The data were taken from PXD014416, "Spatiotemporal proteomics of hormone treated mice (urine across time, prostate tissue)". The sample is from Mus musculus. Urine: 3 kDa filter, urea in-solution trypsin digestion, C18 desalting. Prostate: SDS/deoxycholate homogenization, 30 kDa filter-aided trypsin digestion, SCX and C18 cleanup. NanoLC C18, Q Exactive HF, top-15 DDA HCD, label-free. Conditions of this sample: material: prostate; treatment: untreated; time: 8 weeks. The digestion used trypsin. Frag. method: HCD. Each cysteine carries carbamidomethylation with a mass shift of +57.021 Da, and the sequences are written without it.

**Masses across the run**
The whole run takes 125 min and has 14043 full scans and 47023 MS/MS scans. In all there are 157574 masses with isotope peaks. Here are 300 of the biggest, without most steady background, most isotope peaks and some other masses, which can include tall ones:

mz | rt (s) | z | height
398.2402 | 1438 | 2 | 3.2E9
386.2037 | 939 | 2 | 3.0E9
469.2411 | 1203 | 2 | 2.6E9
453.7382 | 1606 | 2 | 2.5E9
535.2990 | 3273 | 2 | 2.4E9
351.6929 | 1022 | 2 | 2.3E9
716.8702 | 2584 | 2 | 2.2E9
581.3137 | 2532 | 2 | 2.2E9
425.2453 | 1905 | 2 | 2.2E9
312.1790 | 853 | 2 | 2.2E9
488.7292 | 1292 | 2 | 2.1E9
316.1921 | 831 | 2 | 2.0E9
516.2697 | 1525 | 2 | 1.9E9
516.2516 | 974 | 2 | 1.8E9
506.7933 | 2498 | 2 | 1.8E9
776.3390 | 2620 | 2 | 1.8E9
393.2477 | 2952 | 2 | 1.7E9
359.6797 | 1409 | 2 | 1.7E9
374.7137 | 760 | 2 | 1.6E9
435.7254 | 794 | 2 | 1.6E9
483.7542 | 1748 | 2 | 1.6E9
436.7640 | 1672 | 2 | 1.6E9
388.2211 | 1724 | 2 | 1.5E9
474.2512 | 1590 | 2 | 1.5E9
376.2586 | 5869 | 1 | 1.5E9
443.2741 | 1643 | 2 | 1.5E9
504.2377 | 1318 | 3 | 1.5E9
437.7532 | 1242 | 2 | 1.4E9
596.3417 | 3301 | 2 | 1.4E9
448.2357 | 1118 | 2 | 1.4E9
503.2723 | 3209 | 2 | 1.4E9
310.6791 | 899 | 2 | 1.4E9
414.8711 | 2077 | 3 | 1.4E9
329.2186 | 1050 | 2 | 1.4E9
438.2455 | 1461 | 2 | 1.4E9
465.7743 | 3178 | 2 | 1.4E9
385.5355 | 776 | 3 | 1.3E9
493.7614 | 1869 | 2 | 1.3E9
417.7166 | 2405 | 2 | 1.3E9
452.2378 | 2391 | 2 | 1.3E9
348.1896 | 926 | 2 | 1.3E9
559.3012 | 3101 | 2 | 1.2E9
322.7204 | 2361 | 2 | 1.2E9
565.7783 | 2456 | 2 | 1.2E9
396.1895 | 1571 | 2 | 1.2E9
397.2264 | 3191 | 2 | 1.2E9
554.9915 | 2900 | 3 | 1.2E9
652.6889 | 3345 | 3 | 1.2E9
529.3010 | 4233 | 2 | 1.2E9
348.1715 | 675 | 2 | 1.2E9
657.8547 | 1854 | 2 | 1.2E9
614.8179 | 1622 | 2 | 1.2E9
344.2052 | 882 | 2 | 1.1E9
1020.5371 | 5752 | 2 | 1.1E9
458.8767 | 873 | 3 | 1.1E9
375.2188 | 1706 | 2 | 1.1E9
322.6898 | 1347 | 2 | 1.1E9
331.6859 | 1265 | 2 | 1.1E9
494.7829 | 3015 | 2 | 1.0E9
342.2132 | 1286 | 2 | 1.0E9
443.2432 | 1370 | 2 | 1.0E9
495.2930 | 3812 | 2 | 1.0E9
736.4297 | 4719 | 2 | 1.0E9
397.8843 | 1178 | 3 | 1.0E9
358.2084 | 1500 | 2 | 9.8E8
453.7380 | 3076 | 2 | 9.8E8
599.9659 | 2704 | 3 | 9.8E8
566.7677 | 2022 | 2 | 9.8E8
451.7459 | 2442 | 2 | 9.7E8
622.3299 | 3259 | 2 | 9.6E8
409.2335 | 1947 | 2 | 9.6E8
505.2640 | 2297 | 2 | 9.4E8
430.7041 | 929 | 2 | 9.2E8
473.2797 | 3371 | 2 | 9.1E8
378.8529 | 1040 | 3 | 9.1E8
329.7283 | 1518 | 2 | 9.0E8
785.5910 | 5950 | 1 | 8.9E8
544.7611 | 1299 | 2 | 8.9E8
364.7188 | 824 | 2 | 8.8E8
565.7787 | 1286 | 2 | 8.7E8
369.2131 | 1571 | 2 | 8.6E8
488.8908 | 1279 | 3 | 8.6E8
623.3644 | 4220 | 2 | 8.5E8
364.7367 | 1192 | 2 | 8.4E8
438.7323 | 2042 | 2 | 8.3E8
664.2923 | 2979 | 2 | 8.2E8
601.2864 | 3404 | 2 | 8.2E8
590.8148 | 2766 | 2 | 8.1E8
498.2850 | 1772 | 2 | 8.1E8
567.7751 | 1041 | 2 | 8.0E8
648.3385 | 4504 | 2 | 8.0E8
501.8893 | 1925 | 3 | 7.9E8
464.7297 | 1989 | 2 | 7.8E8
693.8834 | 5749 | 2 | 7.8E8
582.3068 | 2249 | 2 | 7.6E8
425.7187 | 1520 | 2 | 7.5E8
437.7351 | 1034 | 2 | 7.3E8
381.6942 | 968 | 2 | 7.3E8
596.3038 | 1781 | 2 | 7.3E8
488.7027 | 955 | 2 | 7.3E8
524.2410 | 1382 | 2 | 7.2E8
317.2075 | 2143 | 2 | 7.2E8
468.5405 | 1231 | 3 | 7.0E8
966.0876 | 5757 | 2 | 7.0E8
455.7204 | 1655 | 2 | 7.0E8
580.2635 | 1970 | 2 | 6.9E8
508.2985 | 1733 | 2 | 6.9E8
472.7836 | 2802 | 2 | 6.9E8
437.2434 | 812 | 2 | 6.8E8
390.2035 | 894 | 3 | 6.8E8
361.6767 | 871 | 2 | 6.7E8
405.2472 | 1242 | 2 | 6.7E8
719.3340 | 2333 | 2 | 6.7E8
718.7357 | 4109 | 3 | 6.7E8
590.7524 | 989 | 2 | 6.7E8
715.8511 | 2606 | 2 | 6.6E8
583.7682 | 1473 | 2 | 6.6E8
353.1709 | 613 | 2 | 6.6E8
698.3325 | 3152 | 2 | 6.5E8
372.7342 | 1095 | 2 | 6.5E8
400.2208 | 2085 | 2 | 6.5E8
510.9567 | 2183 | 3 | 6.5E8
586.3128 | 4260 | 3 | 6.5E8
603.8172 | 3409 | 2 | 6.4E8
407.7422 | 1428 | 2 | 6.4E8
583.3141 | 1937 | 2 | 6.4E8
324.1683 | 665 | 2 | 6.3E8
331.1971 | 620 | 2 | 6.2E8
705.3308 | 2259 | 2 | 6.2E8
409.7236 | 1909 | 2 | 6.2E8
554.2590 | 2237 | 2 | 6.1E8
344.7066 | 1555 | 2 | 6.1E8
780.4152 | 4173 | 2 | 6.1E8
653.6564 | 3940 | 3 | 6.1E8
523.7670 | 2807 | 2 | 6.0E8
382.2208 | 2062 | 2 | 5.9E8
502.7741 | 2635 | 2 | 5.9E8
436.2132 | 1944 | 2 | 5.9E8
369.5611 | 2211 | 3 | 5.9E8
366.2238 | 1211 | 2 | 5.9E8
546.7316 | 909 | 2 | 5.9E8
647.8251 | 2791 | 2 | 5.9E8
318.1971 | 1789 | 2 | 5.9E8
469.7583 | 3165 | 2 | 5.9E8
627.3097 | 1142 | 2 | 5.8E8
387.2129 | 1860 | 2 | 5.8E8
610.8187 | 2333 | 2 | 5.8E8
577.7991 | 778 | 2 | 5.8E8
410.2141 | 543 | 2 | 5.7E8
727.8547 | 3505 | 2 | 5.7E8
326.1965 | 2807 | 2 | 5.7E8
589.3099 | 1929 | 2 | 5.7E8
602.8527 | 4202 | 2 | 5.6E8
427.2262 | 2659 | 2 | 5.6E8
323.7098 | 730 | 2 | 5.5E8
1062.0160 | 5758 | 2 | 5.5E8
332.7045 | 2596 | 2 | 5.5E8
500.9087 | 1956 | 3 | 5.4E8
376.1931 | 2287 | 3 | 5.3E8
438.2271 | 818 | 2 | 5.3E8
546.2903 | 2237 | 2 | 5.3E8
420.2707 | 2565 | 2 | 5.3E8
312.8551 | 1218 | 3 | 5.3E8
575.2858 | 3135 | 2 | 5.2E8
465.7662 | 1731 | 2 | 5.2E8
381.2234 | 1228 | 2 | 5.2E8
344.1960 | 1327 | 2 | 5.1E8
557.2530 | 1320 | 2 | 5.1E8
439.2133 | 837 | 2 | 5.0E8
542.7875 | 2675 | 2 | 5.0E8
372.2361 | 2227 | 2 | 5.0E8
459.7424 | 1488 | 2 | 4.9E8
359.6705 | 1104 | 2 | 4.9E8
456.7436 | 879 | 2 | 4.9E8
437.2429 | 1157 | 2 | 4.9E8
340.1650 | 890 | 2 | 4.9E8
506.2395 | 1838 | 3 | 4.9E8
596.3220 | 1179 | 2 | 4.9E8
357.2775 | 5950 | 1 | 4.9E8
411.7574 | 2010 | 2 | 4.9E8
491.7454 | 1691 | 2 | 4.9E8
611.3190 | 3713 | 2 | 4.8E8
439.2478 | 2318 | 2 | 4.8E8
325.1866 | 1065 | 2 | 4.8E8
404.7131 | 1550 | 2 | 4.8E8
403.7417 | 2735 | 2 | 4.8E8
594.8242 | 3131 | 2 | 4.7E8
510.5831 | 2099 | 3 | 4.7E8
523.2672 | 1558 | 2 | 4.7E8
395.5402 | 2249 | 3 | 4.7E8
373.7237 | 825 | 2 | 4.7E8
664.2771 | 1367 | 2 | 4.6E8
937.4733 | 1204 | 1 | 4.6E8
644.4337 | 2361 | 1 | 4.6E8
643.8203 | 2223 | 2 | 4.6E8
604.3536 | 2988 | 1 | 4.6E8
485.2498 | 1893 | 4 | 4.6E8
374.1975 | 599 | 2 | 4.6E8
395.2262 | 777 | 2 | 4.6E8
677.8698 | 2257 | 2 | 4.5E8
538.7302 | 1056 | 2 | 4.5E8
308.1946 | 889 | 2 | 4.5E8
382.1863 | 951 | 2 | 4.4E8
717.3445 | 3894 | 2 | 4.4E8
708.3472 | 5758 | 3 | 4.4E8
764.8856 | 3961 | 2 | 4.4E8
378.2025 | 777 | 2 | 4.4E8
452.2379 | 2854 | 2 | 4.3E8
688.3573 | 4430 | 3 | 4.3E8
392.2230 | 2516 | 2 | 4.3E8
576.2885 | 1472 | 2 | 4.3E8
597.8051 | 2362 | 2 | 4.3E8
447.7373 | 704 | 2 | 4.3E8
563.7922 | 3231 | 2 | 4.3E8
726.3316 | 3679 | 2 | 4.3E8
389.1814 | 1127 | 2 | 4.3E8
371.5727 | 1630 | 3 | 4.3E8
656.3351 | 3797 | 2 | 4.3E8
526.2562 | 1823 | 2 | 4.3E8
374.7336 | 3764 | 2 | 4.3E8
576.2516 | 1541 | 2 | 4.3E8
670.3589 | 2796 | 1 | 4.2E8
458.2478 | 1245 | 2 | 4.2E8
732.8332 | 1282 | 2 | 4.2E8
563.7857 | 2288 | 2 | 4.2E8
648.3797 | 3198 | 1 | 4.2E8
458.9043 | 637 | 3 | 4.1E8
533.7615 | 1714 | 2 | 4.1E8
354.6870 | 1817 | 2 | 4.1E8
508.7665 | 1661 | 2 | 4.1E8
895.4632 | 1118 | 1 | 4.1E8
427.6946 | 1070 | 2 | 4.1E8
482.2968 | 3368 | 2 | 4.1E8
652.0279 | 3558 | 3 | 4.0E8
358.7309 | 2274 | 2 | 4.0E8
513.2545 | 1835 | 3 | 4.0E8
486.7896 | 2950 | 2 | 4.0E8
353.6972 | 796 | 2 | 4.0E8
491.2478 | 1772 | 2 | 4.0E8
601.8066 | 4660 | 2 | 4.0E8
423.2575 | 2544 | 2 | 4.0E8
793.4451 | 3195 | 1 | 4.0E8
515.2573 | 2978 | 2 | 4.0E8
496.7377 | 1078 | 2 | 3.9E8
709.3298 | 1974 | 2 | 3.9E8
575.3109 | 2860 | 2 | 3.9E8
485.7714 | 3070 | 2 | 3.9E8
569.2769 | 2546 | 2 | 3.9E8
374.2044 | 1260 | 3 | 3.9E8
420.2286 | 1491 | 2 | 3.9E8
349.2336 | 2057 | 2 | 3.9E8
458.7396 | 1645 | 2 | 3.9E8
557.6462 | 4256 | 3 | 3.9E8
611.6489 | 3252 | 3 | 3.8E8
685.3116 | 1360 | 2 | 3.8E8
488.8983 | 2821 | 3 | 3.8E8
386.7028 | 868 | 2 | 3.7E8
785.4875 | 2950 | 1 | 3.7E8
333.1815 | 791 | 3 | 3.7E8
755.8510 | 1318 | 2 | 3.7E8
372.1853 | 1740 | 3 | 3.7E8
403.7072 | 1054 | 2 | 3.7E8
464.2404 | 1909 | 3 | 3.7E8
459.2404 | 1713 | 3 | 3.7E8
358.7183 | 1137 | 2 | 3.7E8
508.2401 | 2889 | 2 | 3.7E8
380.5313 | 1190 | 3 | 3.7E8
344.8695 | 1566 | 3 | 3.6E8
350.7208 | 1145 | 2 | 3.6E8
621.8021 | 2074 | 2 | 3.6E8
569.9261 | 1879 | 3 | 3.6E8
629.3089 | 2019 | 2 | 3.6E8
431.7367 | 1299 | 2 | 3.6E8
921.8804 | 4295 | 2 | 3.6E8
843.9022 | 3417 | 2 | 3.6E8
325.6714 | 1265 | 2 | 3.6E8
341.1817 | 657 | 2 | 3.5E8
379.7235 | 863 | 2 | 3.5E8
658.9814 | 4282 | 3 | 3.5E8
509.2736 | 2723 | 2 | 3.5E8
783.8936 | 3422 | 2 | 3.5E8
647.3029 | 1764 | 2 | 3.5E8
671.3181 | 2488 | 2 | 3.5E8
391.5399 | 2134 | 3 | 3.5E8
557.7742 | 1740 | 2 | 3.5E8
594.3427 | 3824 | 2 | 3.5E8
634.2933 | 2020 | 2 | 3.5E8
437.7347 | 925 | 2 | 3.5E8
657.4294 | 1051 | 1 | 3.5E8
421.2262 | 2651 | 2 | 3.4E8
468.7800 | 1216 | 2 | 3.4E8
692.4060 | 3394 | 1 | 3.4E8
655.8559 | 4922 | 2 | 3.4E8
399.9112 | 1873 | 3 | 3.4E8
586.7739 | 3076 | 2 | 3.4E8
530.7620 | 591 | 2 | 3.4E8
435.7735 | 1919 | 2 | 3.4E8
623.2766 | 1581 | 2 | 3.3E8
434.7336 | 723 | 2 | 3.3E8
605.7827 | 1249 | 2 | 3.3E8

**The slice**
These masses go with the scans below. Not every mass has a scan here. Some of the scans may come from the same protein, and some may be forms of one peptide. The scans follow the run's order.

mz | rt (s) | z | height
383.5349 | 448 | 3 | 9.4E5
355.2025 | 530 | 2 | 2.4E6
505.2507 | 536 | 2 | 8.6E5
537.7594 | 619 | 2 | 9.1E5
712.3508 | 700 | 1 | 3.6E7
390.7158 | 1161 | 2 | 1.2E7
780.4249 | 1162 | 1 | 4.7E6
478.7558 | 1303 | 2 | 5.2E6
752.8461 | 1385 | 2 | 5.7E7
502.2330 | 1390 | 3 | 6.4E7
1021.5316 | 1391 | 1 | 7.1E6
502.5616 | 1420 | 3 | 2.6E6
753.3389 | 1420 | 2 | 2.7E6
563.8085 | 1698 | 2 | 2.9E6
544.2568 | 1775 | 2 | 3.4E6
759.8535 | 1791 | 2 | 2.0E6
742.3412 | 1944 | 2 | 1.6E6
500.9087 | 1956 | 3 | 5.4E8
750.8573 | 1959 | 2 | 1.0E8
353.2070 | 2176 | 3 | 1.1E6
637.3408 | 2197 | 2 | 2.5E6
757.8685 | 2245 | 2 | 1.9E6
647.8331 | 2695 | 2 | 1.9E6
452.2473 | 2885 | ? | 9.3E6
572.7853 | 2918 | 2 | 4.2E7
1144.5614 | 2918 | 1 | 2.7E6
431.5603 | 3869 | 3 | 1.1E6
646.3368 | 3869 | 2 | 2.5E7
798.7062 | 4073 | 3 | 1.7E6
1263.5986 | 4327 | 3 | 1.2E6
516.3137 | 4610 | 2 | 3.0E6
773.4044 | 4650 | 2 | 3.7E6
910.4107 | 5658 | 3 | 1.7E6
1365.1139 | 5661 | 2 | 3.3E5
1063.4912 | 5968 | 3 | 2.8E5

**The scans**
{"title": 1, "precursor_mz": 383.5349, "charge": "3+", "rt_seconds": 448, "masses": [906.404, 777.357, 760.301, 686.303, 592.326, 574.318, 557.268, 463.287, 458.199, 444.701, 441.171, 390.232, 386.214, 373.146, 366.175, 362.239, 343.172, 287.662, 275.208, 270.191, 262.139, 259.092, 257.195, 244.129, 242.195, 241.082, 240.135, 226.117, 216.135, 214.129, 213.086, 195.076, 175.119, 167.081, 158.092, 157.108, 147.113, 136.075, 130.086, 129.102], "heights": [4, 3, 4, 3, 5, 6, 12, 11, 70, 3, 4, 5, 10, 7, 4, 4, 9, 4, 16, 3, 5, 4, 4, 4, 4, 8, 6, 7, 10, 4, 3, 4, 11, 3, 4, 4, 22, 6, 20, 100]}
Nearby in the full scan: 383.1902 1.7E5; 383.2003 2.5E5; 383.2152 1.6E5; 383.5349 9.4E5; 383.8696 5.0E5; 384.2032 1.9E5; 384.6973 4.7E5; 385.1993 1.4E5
Identified fragments: 129.10 (y1-H2O) | 130.09 (y1-NH3) | 147.11 (y1) | 214.13 (b2) | 216.14 (internal SK) | 257.20 (y2-H2O) | 275.21 (y2) | 287.66 (y5-H2O^2) | 343.17 (b3) | 362.24 (y3) | 441.17 (b4-NH3) | 458.20 (b4) | 463.29 (y4) | 557.27 (b5) | 574.32 (y5-H2O) | 592.33 (y5) | 686.30 (b6)
Suggested sequence: RGEDVETSKK
P(correct): 99%
Source protein: Endothelial differentiation-related factor 1 (Edf1, Q9JMG1)

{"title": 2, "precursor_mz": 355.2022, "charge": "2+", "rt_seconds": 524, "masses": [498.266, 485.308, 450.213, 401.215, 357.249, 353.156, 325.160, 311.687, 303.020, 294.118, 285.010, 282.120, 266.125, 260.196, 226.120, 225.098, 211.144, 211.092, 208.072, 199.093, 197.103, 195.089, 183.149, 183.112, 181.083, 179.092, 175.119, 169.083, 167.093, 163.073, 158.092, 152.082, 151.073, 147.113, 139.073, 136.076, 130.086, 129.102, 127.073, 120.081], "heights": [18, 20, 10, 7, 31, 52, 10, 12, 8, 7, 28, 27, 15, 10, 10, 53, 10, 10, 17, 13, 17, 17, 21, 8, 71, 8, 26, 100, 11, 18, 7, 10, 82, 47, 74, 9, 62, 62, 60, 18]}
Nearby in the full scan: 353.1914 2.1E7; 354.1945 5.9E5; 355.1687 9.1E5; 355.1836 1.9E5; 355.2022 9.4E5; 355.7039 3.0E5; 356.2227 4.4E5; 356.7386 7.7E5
Identified fragments: 129.10 (y1-H2O) | 130.09 (y1-NH3) | 147.11 (y1) | 197.10 (a2) | 225.10 (b2) | 226.12 (internal GAP) | 260.20 (y2) | 266.13 (internal HGA) | 282.12 (b3) | 311.69 (y6^2) | 325.16 (a4) | 353.16 (b4) | 357.25 (y3) | 450.21 (b5) | 485.31 (y5)
Suggested sequence: SHGAPLK
P(correct): 99%
Source protein: Seminal vesicle secretory protein 3A (Svs3a, F2Z472)

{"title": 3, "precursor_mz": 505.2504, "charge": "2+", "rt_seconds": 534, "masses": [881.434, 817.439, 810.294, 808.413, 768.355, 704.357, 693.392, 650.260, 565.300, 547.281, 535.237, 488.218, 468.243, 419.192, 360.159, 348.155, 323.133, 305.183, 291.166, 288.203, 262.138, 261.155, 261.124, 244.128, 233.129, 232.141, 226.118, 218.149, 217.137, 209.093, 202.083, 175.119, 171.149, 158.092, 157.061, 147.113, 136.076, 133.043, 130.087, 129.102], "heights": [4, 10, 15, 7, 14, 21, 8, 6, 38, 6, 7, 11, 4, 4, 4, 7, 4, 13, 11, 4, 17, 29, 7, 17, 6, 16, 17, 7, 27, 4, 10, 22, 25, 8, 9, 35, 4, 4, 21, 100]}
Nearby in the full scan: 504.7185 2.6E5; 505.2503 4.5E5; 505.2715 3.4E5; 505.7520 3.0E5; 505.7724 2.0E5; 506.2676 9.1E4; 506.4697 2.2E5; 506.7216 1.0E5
Identified fragments: 129.10 (y1-H2O) | 130.09 (y1-NH3) | 136.08 (Imm-Y) | 147.11 (y1) | 202.08 (b2) | 218.15 (y2) | 305.18 (y3) | 348.16 (internal PYS) | 419.19 (internal PYSA) | 468.24 (y4) | 547.28 (y5-H2O) | 565.30 (y5) | 693.39 (y6) | 808.41 (y7)
Suggested sequence: SNDKPYSAK
P(correct): 99%
Source protein: Claudin-4 (Cldn4, O35054)

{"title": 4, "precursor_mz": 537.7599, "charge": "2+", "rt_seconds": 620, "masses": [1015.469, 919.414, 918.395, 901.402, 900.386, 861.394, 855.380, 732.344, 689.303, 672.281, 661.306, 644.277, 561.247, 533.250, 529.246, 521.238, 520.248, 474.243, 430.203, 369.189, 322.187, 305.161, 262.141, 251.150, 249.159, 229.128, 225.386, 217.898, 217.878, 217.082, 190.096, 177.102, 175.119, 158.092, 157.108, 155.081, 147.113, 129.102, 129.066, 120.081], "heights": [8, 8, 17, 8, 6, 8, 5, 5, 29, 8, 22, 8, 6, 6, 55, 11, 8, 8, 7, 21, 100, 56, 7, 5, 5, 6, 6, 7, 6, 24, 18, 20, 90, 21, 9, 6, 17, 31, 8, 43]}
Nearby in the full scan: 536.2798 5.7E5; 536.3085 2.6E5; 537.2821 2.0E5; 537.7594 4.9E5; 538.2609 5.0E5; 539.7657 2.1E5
Identified fragments: 157.11 (y1-H2O) | 158.09 (y1-NH3) | 175.12 (y1) | 369.19 (y3-NH3) | 430.20 (b4) | 529.25 (p-NH3^2) | 533.25 (a5) | 561.25 (b5) | 661.31 (a6) | 672.28 (b6-NH3) | 689.30 (b6) | 732.34 (y6) | 861.39 (y7) | 900.39 (b8) | 918.40 (y8)
Suggested sequence: RGESMQPNR
P(correct): 99%
Source protein: Eukaryotic translation initiation factor 3 subunit G (Eif3g, Q9Z1D1)

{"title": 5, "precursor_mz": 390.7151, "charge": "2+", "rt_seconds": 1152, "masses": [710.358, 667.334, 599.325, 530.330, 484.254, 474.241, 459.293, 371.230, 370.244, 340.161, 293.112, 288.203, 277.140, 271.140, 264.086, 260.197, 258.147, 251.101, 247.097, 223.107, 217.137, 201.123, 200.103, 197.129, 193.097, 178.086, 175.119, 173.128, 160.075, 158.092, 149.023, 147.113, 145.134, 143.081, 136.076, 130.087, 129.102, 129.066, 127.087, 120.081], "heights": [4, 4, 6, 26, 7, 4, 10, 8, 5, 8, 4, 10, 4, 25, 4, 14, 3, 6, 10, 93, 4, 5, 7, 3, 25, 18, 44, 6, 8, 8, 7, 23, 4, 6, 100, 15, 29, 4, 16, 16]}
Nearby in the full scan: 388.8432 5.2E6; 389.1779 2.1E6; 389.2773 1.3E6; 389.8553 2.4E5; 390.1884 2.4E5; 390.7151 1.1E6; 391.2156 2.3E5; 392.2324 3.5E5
Identified fragments: 129.10 (y1-H2O) | 130.09 (y1-NH3) | 136.08 (Imm-Y) | 143.08 (internal AA) | 147.11 (y1) | 200.10 (internal AQ) | 223.11 (a2) | 251.10 (b2) | 260.20 (y2) | 271.14 (internal AAQ) | 370.24 (y3-H2O) | 371.23 (y3-NH3) | 459.29 (y4) | 530.33 (y5)
Suggested sequence: SYAAQLK
P(correct): 99%
Source protein: Seminal vesicle secretory protein 3A (Svs3a, F2Z472)

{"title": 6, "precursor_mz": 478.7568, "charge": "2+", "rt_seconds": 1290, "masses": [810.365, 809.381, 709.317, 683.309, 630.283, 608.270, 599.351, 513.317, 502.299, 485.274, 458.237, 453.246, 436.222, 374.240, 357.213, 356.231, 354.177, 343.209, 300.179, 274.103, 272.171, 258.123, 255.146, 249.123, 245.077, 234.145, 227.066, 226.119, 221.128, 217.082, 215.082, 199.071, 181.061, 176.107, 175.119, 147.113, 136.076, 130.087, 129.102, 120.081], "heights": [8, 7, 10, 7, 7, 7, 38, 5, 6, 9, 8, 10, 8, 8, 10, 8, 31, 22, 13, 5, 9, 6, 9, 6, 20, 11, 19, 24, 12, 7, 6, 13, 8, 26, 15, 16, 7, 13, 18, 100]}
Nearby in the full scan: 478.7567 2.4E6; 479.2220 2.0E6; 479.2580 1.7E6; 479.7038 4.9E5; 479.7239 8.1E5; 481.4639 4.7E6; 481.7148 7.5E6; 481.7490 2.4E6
Identified fragments: 129.10 (y1-H2O) | 130.09 (y1-NH3) | 147.11 (y1) | 217.08 (a2) | 227.07 (b2-H2O) | 245.08 (b2) | 300.18 (y5^2) | 354.18 (internal PQQ) | 356.23 (y3-H2O) | 357.21 (y3-NH3) | 374.24 (y3) | 453.25 (internal PQQV) | 485.27 (y4-NH3) | 502.30 (y4) | 599.35 (y5)
Suggested sequence: EDIPQQVK
P(correct): 99%
Source protein: Seminal vesicle secretory protein 3A (Svs3a, F2Z472)

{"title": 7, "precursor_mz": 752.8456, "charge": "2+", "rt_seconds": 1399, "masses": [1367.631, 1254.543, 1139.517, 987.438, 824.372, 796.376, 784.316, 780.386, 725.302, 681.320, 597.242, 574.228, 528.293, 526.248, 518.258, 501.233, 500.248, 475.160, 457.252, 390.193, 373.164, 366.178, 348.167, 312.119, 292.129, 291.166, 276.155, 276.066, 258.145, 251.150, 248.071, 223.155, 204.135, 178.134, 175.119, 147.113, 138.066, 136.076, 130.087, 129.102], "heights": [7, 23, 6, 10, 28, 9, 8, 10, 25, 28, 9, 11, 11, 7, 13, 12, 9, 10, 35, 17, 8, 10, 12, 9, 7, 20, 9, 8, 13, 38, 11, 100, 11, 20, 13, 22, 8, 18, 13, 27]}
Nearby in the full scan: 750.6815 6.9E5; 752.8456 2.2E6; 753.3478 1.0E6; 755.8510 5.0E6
Identified fragments: 129.10 (y1-H2O) | 130.09 (y1-NH3) | 136.08 (Imm-Y) | 147.11 (y1) | 223.16 (a2) | 248.07 (internal DC-CO) | 251.15 (b2) | 258.15 (y2-H2O) | 276.07 (internal DC) | 276.16 (y2) | 292.13 (internal YQ) | 348.17 (b3-H2O) | 366.18 (b3) | 390.19 (y3) | 475.16 (internal DCAQ) | 500.25 (y4-H2O) | 501.23 (y4-NH3) | 518.26 (y4) | 597.24 (b5) | 681.32 (y5) | 725.30 (b6) | 780.39 (y6) | 796.38 (a7) | 824.37 (b7) | 987.44 (b8) | 1139.52 (y9) | 1254.54 (y10) | 1367.63 (y11)
Suggested sequence: HIDCAQVYQNEK
P(correct): 99%
Source protein: Aldo-keto reductase family 1 member B1 (Akr1b1, P45376)

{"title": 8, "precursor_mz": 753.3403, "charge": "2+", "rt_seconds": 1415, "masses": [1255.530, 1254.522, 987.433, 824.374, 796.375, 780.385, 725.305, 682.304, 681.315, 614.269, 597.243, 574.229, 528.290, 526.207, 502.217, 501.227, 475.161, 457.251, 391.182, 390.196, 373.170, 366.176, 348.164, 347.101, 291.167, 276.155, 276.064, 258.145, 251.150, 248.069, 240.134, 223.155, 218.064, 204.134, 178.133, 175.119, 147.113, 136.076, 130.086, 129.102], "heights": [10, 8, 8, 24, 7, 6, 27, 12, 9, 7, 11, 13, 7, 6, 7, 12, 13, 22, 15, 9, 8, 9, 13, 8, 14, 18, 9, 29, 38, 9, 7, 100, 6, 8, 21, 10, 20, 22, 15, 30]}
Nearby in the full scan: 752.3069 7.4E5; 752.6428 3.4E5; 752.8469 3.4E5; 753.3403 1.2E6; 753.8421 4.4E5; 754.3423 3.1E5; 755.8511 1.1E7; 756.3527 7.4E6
Relative to scan 7, the neutral mass is about 0.99 Da heavier. Recurring here: scan 7's b2, b3, b5, b6, b7, b8, y1 and y2. Shifted by that mass: that scan's y3 to 391.18, y5 to 682.30, y10 to 1255.53.
Identified fragments: 129.10 (y1-H2O) | 130.09 (y1-NH3) | 136.08 (Imm-Y) | 147.11 (y1) | 223.16 (a2) | 248.07 (internal DC-CO) | 251.15 (b2) | 258.15 (y2-H2O) | 276.06 (internal DC) | 276.16 (y2) | 347.10 (internal DCA) | 348.16 (b3-H2O) | 366.18 (b3) | 373.17 (y3-H2O) | 391.18 (y3) | 475.16 (internal DCAQ) | 501.23 (y4-H2O) | 502.22 (y4-NH3) | 526.21 (b4) | 597.24 (b5) | 682.30 (y5) | 725.31 (b6) | 796.38 (a7) | 824.37 (b7) | 987.43 (b8) | 1255.53 (y10)
Suggested sequence: HIDCAQVYQN[Deamidated]EK
P(correct): 85%
Alternatives: HIDCAQVYQ[Deamidated]NEK [10%]; HIDCAQVYQNEK with an M+1 precursor [5%]
Source protein: Aldo-keto reductase family 1 member B1 (Akr1b1, P45376)

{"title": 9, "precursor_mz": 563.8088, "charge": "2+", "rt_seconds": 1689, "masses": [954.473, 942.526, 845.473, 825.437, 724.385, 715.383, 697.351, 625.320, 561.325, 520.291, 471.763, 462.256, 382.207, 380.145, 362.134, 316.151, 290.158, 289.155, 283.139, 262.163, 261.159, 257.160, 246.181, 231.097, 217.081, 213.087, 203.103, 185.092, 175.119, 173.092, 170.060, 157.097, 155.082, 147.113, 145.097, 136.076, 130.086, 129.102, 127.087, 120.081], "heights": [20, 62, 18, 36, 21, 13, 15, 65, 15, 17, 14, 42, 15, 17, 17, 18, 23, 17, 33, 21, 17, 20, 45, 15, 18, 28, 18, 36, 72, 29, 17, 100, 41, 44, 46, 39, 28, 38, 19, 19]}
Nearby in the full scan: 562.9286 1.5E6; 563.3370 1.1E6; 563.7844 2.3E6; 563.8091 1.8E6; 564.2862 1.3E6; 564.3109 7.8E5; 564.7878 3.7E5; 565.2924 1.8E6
Identified fragments: 129.10 (y1-H2O) | 130.09 (y1-NH3) | 147.11 (y1) | 157.10 (a2) | 185.09 (b2) | 246.18 (y2) | 283.14 (internal PGQ) | 316.15 (internal TE[Methyl]A) | 382.21 (internal PGQV) | 471.76 (y9^2) | 520.29 (y10^2) | 561.33 (y5) | 845.47 (y8) | 942.53 (y9)
Suggested sequence: SPPGQVTE[Methyl]AVK
P(correct): 85%
Source protein: Aldo-keto reductase family 1 member B1 (Akr1b1, P45376)

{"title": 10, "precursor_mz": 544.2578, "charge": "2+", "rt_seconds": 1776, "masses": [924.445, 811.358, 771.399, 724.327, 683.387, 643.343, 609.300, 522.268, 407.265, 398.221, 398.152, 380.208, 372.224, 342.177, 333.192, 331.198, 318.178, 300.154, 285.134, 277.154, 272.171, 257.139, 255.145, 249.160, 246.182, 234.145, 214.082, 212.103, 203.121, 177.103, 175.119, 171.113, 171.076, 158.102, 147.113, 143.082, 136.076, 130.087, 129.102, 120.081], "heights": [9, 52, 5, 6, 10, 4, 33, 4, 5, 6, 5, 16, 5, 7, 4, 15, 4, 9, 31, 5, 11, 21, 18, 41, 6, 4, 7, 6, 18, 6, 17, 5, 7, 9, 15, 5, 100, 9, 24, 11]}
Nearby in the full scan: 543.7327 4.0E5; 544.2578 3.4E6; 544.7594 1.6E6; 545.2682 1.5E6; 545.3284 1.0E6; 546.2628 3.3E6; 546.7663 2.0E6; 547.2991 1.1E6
Identified fragments: 136.08 (Imm-Y) | 175.12 (y1) | 249.16 (a2) | 255.15 (y2-NH3) | 272.17 (y2) | 277.15 (b2) | 342.18 (y3-NH3) | 522.27 (y4) | 609.30 (y5) | 724.33 (y6) | 811.36 (y7) | 924.45 (y8)
Suggested sequence: YLSDSYSPR
P(correct): 99%
Source protein: Conserved oligomeric Golgi complex subunit 7 (Cog7, Q3UM29)

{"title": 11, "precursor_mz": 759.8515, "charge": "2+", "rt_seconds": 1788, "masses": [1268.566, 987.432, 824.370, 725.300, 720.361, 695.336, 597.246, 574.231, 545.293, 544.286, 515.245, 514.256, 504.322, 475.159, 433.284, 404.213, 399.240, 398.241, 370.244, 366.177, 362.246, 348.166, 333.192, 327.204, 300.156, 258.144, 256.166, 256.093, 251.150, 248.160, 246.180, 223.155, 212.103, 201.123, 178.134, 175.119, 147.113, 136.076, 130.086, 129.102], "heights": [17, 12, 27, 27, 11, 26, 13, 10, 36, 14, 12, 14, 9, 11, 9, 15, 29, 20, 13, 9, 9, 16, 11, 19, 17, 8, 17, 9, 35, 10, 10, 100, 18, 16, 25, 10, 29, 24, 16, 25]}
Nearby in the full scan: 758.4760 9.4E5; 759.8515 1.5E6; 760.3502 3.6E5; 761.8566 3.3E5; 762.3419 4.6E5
Compared with scan 7, the neutral mass is about 14.01 Da heavier. Shared peaks include scan 7's b2, b3, b5, b6, b7, b8 and y1. Moved by the same mass: scan 7's y3 to 404.21, y5 to 695.34, y10 to 1268.57.
Identified fragments: 129.10 (y1-H2O) | 130.09 (y1-NH3) | 136.08 (Imm-Y) | 147.11 (y1) | 223.16 (a2) | 251.15 (b2) | 348.17 (b3-H2O) | 366.18 (b3) | 404.21 (y3) | 475.16 (internal DCAQ) | 514.26 (y4-H2O) | 515.25 (y4-NH3) | 597.25 (b5) | 695.34 (y5) | 725.30 (b6) | 824.37 (b7) | 987.43 (b8) | 1268.57 (y10)
Suggested sequence: HIDCAQVYQNE[Methyl]K
P(correct): 65%
Source protein: Aldo-keto reductase family 1 member B1 (Akr1b1, P45376), if the peptide is right

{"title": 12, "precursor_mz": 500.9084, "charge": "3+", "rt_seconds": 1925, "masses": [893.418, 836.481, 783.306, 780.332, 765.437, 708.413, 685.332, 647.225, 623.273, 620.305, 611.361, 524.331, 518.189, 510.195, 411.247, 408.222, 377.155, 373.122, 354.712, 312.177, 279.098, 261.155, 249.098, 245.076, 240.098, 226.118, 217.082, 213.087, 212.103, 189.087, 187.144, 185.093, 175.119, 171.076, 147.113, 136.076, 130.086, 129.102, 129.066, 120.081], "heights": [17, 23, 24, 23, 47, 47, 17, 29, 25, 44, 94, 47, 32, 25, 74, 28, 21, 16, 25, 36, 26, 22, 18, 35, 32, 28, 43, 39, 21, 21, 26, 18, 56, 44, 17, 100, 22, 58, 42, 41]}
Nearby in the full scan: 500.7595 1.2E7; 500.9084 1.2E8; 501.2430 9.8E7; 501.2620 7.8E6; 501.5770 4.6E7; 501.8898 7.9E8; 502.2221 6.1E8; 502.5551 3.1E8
Identified fragments: 129.07 (internal AG) | 136.08 (Imm-Y) | 175.12 (y1) | 185.09 (internal PS) | 226.12 (internal AGP) | 240.10 (b2-H2O) | 245.08 (internal DE) | 279.10 (internal YD) | 312.18 (y2) | 354.71 (y6^2) | 411.25 (y3) | 518.19 (b4-H2O) | 524.33 (y4) | 611.36 (y5) | 647.23 (b5-H2O) | 708.41 (y6) | 765.44 (y7) | 836.48 (y8)
Suggested sequence: QEYDEAGPSIVHR
P(correct): 99%
Source protein: Actin, aortic smooth muscle (Acta2, P62737) (or a close relative)
Probable second peptide in the scan: TDEQHLCPDFNK/3 at m/z 501.89, with 147.11 (y1) | 217.08 (b2) | 261.16 (y2) | 408.22 (y3) | 620.31 (y5) | 780.33 (y6) | 893.42 (y7)

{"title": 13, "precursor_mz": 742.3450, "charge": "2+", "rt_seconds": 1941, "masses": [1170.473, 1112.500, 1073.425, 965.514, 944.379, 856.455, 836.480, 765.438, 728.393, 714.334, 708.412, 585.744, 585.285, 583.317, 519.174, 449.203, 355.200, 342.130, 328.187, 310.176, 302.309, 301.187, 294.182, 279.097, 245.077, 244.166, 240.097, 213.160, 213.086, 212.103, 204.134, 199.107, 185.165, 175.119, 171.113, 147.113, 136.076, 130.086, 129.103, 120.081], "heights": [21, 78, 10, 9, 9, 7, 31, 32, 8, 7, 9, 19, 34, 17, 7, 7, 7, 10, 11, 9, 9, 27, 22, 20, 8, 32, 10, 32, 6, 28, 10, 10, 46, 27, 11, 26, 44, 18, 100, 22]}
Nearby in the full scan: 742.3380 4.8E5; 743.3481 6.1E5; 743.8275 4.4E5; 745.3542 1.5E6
Identified fragments: 129.10 (y1-H2O) | 130.09 (y1-NH3) | 147.11 (y1) | 185.17 (a2) | 213.16 (b2) | 244.17 (y2) | 342.13 (internal PED) | 355.20 (y3-H2O) | 585.29 (y5) | 585.74 (y10^2) | 714.33 (y6) | 944.38 (y8) | 1073.43 (y9) | 1170.47 (y10)
Suggested sequence: LVTPEDDEPDEPK
P(correct): 90%

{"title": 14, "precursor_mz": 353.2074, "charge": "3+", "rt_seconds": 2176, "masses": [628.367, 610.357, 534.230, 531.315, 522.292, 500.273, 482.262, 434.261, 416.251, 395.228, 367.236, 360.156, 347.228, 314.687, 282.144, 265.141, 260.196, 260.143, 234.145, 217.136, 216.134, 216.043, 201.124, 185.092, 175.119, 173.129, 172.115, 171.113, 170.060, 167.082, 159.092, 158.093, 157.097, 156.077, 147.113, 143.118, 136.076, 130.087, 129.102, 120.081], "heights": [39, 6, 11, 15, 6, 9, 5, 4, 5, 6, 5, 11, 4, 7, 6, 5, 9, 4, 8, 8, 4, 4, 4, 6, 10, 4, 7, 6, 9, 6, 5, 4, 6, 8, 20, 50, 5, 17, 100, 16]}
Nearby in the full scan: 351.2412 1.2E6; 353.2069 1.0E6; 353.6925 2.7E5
Identified fragments: 129.10 (y1-H2O) | 130.09 (y1-NH3) | 143.12 (a2) | 147.11 (y1) | 171.11 (b2) | 216.13 (y2-H2O) | 234.15 (y2) | 282.14 (internal PPS) | 314.69 (y6^2) | 347.23 (y3) | 395.23 (internal PPSL) | 416.25 (y4-H2O) | 434.26 (y4) | 482.26 (internal PPSLS) | 531.32 (y5) | 610.36 (y6-H2O) | 628.37 (y6)
Suggested sequence: GLMKPPSLSK
P(correct): 99%
Source protein: Glutaminyl-peptide cyclotransferase-like protein (Qpctl, Q8BH73)

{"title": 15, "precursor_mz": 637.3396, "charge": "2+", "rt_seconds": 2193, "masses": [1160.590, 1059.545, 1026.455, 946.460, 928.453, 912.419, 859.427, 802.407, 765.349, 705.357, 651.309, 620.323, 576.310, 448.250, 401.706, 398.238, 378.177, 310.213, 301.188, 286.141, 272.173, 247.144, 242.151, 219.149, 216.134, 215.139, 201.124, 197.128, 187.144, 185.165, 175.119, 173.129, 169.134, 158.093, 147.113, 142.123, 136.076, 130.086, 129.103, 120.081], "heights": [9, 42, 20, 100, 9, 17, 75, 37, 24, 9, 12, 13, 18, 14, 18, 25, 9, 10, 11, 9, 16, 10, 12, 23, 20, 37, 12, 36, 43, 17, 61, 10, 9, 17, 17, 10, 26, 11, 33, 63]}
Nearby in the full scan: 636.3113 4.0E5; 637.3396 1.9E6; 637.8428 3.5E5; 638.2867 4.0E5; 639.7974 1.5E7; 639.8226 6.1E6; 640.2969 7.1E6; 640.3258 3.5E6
Identified fragments: 158.09 (y1-NH3) | 173.13 (internal LS-CO) | 175.12 (y1) | 187.14 (a2) | 197.13 (b2-H2O) | 201.12 (internal LS) | 215.14 (b2) | 310.21 (b3-H2O) | 401.71 (y7^2) | 448.25 (y4) | 576.31 (y5) | 705.36 (y6) | 802.41 (y7) | 859.43 (y8) | 928.45 (y9-H2O) | 946.46 (y9) | 1059.55 (y10) | 1160.59 (y11)
Suggested sequence: LTLSGPEQSSVR
P(correct): 99%
Source protein: Golgi-specific brefeldin A-resistance guanine nucleotide exchange factor 1 (Gbf1, Q6DFZ1)

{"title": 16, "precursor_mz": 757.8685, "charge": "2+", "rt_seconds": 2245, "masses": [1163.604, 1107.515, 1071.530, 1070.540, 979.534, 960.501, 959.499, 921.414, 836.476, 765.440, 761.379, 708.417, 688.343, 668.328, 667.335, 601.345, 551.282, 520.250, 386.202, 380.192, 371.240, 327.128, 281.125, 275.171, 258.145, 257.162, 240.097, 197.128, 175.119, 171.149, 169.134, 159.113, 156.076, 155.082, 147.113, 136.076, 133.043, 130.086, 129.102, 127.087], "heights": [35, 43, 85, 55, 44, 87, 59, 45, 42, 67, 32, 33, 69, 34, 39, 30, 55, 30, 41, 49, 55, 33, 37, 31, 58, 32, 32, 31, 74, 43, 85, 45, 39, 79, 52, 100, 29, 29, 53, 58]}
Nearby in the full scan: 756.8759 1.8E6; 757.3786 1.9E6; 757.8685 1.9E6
Identified fragments: 136.08 (Imm-Y) | 175.12 (y1) | 240.10 (b2-H2O) | 708.42 (y6) | 765.44 (y7) | 836.48 (y8) | 979.53 (y9)
Suggested sequence: QEYDE[Methyl]AGPSIVHR
P(correct): 40%
Source protein: Actin, aortic smooth muscle (Acta2, P62737) (or a close relative), if the peptide is right

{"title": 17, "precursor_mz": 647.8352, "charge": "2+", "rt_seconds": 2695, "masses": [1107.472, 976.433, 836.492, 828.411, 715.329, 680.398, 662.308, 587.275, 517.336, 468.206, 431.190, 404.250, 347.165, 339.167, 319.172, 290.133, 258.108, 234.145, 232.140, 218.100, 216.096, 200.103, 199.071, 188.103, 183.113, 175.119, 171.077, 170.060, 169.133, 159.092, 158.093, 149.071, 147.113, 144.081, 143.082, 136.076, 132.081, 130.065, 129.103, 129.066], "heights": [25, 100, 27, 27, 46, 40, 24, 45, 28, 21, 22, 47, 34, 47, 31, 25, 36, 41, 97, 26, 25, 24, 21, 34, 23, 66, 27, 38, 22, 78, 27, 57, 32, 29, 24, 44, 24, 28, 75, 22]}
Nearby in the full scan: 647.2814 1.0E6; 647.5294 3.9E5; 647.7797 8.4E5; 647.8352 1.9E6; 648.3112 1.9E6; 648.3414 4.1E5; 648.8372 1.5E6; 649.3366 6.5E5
Identified fragments: 129.10 (y1-H2O) | 136.08 (Imm-Y) | 147.11 (y1) | 188.10 (a2) | 199.07 (b2-NH3) | 216.10 (b2) | 234.15 (y2) | 404.25 (y4) | 517.34 (y5) | 680.40 (y6) | 836.49 (y8)
Suggested sequence: NTDQGVYLGLSK
P(correct): 99%
Source protein: Syntaxin-5 (Stx5, Q8K1E0)

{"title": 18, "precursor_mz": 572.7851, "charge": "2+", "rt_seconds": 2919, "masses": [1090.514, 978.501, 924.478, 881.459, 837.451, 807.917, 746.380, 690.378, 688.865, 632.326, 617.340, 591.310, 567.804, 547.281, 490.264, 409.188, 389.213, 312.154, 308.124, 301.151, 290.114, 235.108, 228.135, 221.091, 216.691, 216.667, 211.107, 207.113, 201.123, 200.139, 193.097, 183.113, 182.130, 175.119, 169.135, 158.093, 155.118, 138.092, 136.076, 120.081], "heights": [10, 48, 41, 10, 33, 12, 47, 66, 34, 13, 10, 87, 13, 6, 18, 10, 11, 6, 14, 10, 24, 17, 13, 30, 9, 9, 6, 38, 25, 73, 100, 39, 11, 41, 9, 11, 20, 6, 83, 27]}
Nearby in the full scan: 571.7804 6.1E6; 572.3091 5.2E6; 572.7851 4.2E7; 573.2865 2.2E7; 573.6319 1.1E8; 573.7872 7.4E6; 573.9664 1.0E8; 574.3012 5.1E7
Identified fragments: 120.08 (Imm-F) | 136.08 (Imm-Y) | 158.09 (y1-NH3) | 175.12 (y1) | 183.11 (internal VT-H2O) | 193.10 (a2) | 201.12 (internal VT) | 207.11 (internal SF-CO) | 221.09 (b2) | 235.11 (internal SF) | 290.11 (b3-H2O) | 301.15 (y2-NH3) | 308.12 (b3) | 389.21 (y3) | 490.26 (y4) | 591.31 (y5) | 690.38 (y6) | 837.45 (y7) | 924.48 (y8)
Suggested sequence: GYSFVTTAE[Methyl]R
P(correct): 90%
Source protein: Actin, aortic smooth muscle (Acta2, P62737) (or a close relative)

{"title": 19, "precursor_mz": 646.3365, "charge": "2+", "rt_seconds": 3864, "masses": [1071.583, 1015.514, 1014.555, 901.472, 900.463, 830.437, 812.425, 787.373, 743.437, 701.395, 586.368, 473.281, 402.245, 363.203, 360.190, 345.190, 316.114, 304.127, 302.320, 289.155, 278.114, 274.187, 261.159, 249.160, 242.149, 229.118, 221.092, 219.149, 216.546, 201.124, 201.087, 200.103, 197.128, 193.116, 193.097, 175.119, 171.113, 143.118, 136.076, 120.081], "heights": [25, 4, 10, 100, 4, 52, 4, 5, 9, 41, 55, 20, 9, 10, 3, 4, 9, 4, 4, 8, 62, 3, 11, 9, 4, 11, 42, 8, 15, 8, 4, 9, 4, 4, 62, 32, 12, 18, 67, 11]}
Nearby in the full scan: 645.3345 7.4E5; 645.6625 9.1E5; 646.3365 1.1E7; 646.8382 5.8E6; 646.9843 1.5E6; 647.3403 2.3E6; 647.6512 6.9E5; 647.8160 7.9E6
Identified fragments: 136.08 (Imm-Y) | 143.12 (internal GL-CO) | 171.11 (internal GL) | 175.12 (y1) | 193.10 (a2) | 200.10 (internal AQ) | 201.09 (internal AE) | 201.12 (internal DL-CO) | 221.09 (b2) | 229.12 (internal DL) | 242.15 (internal GLA) | 274.19 (y2) | 278.11 (b3) | 316.11 (internal AED) | 402.25 (y3) | 473.28 (y4) | 586.37 (y5) | 701.40 (y6) | 812.43 (y7-H2O) | 830.44 (y7) | 901.47 (y8) | 1014.56 (y9) | 1071.58 (y10)
Suggested sequence: GYGLAEDLAQVR
P(correct): 99%
Source protein: Seminal vesicle secretory protein 3A (Svs3a, F2Z472)

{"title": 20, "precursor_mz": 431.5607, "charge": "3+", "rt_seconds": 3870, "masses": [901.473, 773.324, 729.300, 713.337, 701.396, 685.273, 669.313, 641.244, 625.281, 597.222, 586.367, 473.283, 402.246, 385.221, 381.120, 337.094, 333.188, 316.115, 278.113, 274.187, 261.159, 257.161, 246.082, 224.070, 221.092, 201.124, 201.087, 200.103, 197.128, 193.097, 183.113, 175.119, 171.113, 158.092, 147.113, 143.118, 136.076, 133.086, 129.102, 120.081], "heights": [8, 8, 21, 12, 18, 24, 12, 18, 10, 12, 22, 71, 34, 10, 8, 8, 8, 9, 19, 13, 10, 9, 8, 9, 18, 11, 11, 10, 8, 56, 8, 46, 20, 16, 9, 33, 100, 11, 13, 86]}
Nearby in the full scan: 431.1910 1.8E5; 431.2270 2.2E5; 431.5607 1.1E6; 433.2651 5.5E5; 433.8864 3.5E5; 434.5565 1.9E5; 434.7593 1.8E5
Identified fragments: 136.08 (Imm-Y) | 143.12 (internal GL-CO) | 158.09 (y1-NH3) | 171.11 (internal GL) | 175.12 (y1) | 193.10 (a2) | 200.10 (internal AQ) | 201.09 (internal AE) | 221.09 (b2) | 257.16 (y2-NH3) | 274.19 (y2) | 278.11 (b3) | 316.12 (internal AED) | 385.22 (y3-NH3) | 402.25 (y3) | 473.28 (y4) | 586.37 (y5) | 701.40 (y6) | 901.47 (y8)
Suggested sequence: GYGLAEDLAQVR with an M+1 precursor
P(correct): 99%
Source protein: Seminal vesicle secretory protein 3A (Svs3a, F2Z472)

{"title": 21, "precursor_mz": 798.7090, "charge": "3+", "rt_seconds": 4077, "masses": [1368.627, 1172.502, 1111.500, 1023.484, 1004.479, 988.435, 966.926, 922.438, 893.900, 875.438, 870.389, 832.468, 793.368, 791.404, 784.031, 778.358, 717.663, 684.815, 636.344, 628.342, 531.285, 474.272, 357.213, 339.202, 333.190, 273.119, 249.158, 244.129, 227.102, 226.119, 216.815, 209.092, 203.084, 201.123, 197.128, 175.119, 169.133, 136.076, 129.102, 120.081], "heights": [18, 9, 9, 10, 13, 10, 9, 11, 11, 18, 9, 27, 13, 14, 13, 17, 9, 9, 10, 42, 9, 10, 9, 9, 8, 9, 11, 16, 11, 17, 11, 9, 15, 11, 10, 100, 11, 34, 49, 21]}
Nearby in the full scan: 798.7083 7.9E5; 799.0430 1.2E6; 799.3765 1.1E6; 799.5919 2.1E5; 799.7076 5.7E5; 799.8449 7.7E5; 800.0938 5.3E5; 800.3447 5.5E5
Identified fragments: no ion series assigned
Suggested sequence: no peptide assigned

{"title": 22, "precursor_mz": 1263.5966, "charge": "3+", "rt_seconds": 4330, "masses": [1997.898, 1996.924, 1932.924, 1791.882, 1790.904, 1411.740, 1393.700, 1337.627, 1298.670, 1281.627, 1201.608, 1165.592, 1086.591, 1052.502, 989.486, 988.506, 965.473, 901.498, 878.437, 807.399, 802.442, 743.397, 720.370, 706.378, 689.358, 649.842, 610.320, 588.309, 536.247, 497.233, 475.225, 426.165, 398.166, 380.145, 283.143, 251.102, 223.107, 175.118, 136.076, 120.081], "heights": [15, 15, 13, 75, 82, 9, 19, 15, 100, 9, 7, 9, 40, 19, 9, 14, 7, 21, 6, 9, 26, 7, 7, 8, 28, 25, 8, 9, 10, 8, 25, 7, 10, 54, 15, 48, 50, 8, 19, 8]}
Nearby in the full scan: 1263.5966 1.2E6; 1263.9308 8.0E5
Identified fragments: 120.08 (Imm-F) | 136.08 (Imm-Y) | 175.12 (y1) | 223.11 (internal SY-CO) | 251.10 (internal SY) | 380.15 (internal SYE) | 398.17 (internal PDGQ) | 475.23 (y4) | 497.23 (internal PDGQV) | 588.31 (y5) | 610.32 (internal PDGQVI) | 649.84 (y12^2) | 689.36 (y6) | 706.38 (y13^2) | 802.44 (y7) | 901.50 (y8) | 1086.59 (y10) | 1201.61 (y11) | 1281.63 (y12-NH3) | 1298.67 (y12) | 1411.74 (y13) | 1790.90 (y16)
Suggested sequence: ALDFENEM[Oxidation]ATAASSSSLEKSYELPDGQVITIGNER
P(correct): 90%
Source protein: Actin, aortic smooth muscle (Acta2, P62737) (or a close relative)

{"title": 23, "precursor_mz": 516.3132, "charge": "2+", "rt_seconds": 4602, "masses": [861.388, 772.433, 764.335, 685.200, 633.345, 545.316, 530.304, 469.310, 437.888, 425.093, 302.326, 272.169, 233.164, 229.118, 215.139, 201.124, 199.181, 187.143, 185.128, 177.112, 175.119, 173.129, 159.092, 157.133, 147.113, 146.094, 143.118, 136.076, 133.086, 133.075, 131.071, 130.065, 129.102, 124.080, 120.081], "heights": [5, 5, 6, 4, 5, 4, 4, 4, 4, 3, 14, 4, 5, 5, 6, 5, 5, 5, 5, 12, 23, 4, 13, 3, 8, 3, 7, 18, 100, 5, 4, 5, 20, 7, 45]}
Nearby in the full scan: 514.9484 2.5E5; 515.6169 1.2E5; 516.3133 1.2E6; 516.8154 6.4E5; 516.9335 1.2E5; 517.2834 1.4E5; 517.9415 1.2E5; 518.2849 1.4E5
Identified fragments: no ion series assigned
Suggested sequence: unknown

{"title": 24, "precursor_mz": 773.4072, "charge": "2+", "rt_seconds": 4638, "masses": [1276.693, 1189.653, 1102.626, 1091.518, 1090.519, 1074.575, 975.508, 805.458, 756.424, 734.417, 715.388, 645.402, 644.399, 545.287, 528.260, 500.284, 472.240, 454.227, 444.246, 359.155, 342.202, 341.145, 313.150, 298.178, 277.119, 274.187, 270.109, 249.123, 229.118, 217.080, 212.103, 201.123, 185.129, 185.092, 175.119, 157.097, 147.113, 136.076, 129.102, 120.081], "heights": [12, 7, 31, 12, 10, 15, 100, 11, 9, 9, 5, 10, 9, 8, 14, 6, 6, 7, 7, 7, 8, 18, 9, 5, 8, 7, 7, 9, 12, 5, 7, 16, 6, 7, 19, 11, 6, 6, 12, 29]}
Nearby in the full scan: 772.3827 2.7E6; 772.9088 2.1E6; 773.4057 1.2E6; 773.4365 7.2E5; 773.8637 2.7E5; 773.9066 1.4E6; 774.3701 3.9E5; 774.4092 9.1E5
Identified fragments: 136.08 (Imm-Y) | 175.12 (y1) | 185.13 (internal AL) | 270.11 (b3-H2O) | 341.15 (b4-H2O) | 359.16 (b4) | 444.25 (a5) | 454.23 (b5-H2O) | 472.24 (b5) | 528.26 (y4-NH3) | 545.29 (y4) | 715.39 (y6) | 975.51 (y8) | 1074.58 (y9)
Suggested sequence: EGTALVPYGLPCIR
P(correct): 90%
Source protein: Golgi-specific brefeldin A-resistance guanine nucleotide exchange factor 1 (Gbf1, Q6DFZ1)

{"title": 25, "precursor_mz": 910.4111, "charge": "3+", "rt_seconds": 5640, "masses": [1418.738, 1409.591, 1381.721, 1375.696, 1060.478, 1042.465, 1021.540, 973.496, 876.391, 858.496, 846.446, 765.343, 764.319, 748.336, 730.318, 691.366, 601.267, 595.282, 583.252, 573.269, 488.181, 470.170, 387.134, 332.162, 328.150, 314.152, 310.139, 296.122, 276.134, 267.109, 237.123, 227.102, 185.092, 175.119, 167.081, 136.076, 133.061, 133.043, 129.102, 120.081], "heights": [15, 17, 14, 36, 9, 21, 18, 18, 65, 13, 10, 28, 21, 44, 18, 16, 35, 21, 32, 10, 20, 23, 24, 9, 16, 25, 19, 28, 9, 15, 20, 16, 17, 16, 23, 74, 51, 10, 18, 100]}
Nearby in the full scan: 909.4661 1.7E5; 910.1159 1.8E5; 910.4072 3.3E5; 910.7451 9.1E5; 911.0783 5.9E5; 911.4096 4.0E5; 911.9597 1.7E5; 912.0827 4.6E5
Identified fragments: 120.08 (Imm-F) | 133.04 (a1) | 133.06 (y1) | 136.08 (Imm-Y) | 167.08 (internal PS-H2O) | 185.09 (internal PS) | 227.10 (internal PE) | 267.11 (internal HE) | 276.13 (internal FQ) | 296.12 (y2) | 310.14 (internal PET-H2O) | 314.15 (internal PSF-H2O) | 328.15 (internal PET) | 332.16 (internal PSF) | 387.13 (b3) | 470.17 (b4-H2O) | 488.18 (b4) | 573.27 (a5) | 583.25 (b5-H2O) | 601.27 (b5) | 730.32 (b6-H2O) | 748.34 (b6) | 764.32 (y6) | 876.39 (b7) | 1042.47 (b9-H2O) | 1060.48 (b9) | 1409.59 (y13)
Suggested sequence: CPETLFQPSFIGMESAGIHETTYN
P(correct): 90%
Source protein: Actin, aortic smooth muscle (Acta2, P62737) (or a close relative)

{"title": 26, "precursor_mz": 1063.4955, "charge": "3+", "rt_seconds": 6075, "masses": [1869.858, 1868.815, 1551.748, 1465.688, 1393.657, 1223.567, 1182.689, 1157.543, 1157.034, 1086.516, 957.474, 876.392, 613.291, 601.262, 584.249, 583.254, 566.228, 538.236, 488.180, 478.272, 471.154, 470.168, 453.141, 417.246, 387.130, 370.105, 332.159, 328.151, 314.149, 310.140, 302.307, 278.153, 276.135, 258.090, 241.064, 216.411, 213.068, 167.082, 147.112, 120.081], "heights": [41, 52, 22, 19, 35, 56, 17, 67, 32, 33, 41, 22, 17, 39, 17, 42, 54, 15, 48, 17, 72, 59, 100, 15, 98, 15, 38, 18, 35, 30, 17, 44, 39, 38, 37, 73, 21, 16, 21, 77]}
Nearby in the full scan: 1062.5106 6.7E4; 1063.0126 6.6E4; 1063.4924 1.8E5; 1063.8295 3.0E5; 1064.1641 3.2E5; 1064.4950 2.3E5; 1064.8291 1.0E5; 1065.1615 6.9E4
Relative to scan 25, the neutral mass is about 459.25 Da heavier. Shared peaks include scan 25's b3, b4, b5 and b7. Moved by the same mass: scan 25's y6 to 1223.57 (y10 here), y13 to 1868.82 (y17 here).
Identified fragments: 120.08 (Imm-F) | 147.11 (y1) | 258.09 (b2) | 276.14 (internal FQ) | 278.15 (y2) | 310.14 (internal PET-H2O) | 314.15 (internal PSF-H2O) | 328.15 (internal PET) | 332.16 (internal PSF) | 387.13 (b3) | 470.17 (b4-H2O) | 478.27 (y4) | 488.18 (b4) | 583.25 (b5-H2O) | 601.26 (b5) | 876.39 (b7) | 957.47 (y8) | 1086.52 (y9) | 1157.03 (y21^2) | 1157.54 (y21^2 iso1) | 1223.57 (y10) | 1393.66 (y12) | 1551.75 (y14) | 1868.82 (y17)
Suggested sequence: CPETLFQPSFIGMESAGIHETTYNSIMK
P(correct): 99%
Source protein: Actin, aortic smooth muscle (Acta2, P62737) (or a close relative)

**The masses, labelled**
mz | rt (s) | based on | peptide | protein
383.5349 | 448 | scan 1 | RGEDVETSKK | Edf1
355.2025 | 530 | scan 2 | SHGAPLK | Svs3a
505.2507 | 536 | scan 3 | SNDKPYSAK | Cldn4
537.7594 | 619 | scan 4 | RGESMQPNR | Eif3g
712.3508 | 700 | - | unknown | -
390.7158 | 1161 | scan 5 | SYAAQLK | Svs3a
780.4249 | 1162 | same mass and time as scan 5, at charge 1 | SYAAQLK | Svs3a
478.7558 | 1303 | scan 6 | EDIPQQVK | Svs3a
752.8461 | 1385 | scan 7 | HIDCAQVYQNEK | Akr1b1
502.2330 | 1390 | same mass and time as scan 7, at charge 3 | HIDCAQVYQNEK | Akr1b1
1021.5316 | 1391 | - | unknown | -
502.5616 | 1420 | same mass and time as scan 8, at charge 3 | HIDCAQVYQN[Deamidated]EK (modification uncertain) | Akr1b1
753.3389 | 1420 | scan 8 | HIDCAQVYQN[Deamidated]EK (modification uncertain) | Akr1b1
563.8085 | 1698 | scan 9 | SPPGQVTE[Methyl]AVK | Akr1b1
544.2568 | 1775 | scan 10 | YLSDSYSPR | Cog7
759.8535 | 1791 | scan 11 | HIDCAQVYQNE[Methyl]K (uncertain) | Akr1b1, if the peptide is right
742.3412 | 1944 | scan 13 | LVTPEDDEPDEPK | -
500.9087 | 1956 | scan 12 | QEYDEAGPSIVHR | Acta2 (or a close relative)
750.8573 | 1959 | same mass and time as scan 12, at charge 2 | QEYDEAGPSIVHR | Acta2 (or a close relative)
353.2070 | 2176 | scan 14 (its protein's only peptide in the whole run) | GLMKPPSLSK | Qpctl (rests on one peptide)
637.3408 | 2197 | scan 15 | LTLSGPEQSSVR | Gbf1
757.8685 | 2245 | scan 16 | QEYDE[Methyl]AGPSIVHR (only a guess) | Acta2 (or a close relative), if the peptide is right
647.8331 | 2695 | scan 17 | NTDQGVYLGLSK | Stx5
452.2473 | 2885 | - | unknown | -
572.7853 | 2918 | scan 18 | GYSFVTTAE[Methyl]R | Acta2 (or a close relative)
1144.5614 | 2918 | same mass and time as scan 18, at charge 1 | GYSFVTTAE[Methyl]R | Acta2 (or a close relative)
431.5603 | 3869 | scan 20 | GYGLAEDLAQVR with an M+1 precursor | Svs3a
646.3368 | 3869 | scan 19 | GYGLAEDLAQVR | Svs3a
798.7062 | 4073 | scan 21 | unknown | -
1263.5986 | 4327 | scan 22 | ALDFENEM[Oxidation]ATAASSSSLEKSYELPDGQVITIGNER | Acta2 (or a close relative)
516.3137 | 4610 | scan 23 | unknown | -
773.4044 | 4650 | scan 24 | EGTALVPYGLPCIR | Gbf1
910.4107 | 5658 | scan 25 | CPETLFQPSFIGMESAGIHETTYN | Acta2 (or a close relative)
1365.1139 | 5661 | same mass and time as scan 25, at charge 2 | CPETLFQPSFIGMESAGIHETTYN | Acta2 (or a close relative)
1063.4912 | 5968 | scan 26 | CPETLFQPSFIGMESAGIHETTYNSIMK | Acta2 (or a close relative)

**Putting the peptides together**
- Scans 2, 5, 6, 19 and 20: 4 peptides of Seminal vesicle secretory protein 3A (Svs3a, F2Z472). These scans cover residues 125-131, 151-157, 167-174 and 177-188 of its 265 residues.
- Scans 7, 8 and 9: 2 peptides of Aldo-keto reductase family 1 member B1 (Akr1b1, P45376). These scans cover residues 23-33 and 42-53 of its 316 residues. Scan 11 may belong here too.
- Scans 12, 18, 22, 25 and 26: 5 peptides of Actin, aortic smooth muscle (Acta2, P62737). These scans cover residues 199-208, 222-256, 259-286 and 362-374 of its 377 residues. Each could also come from a close relative. Scan 16 may belong here too.
- Scans 15 and 24: 2 peptides of Golgi-specific brefeldin A-resistance guanine nucleotide exchange factor 1 (Gbf1, Q6DFZ1). These scans cover residues 392-405 and 1083-1094 of its 1861 residues.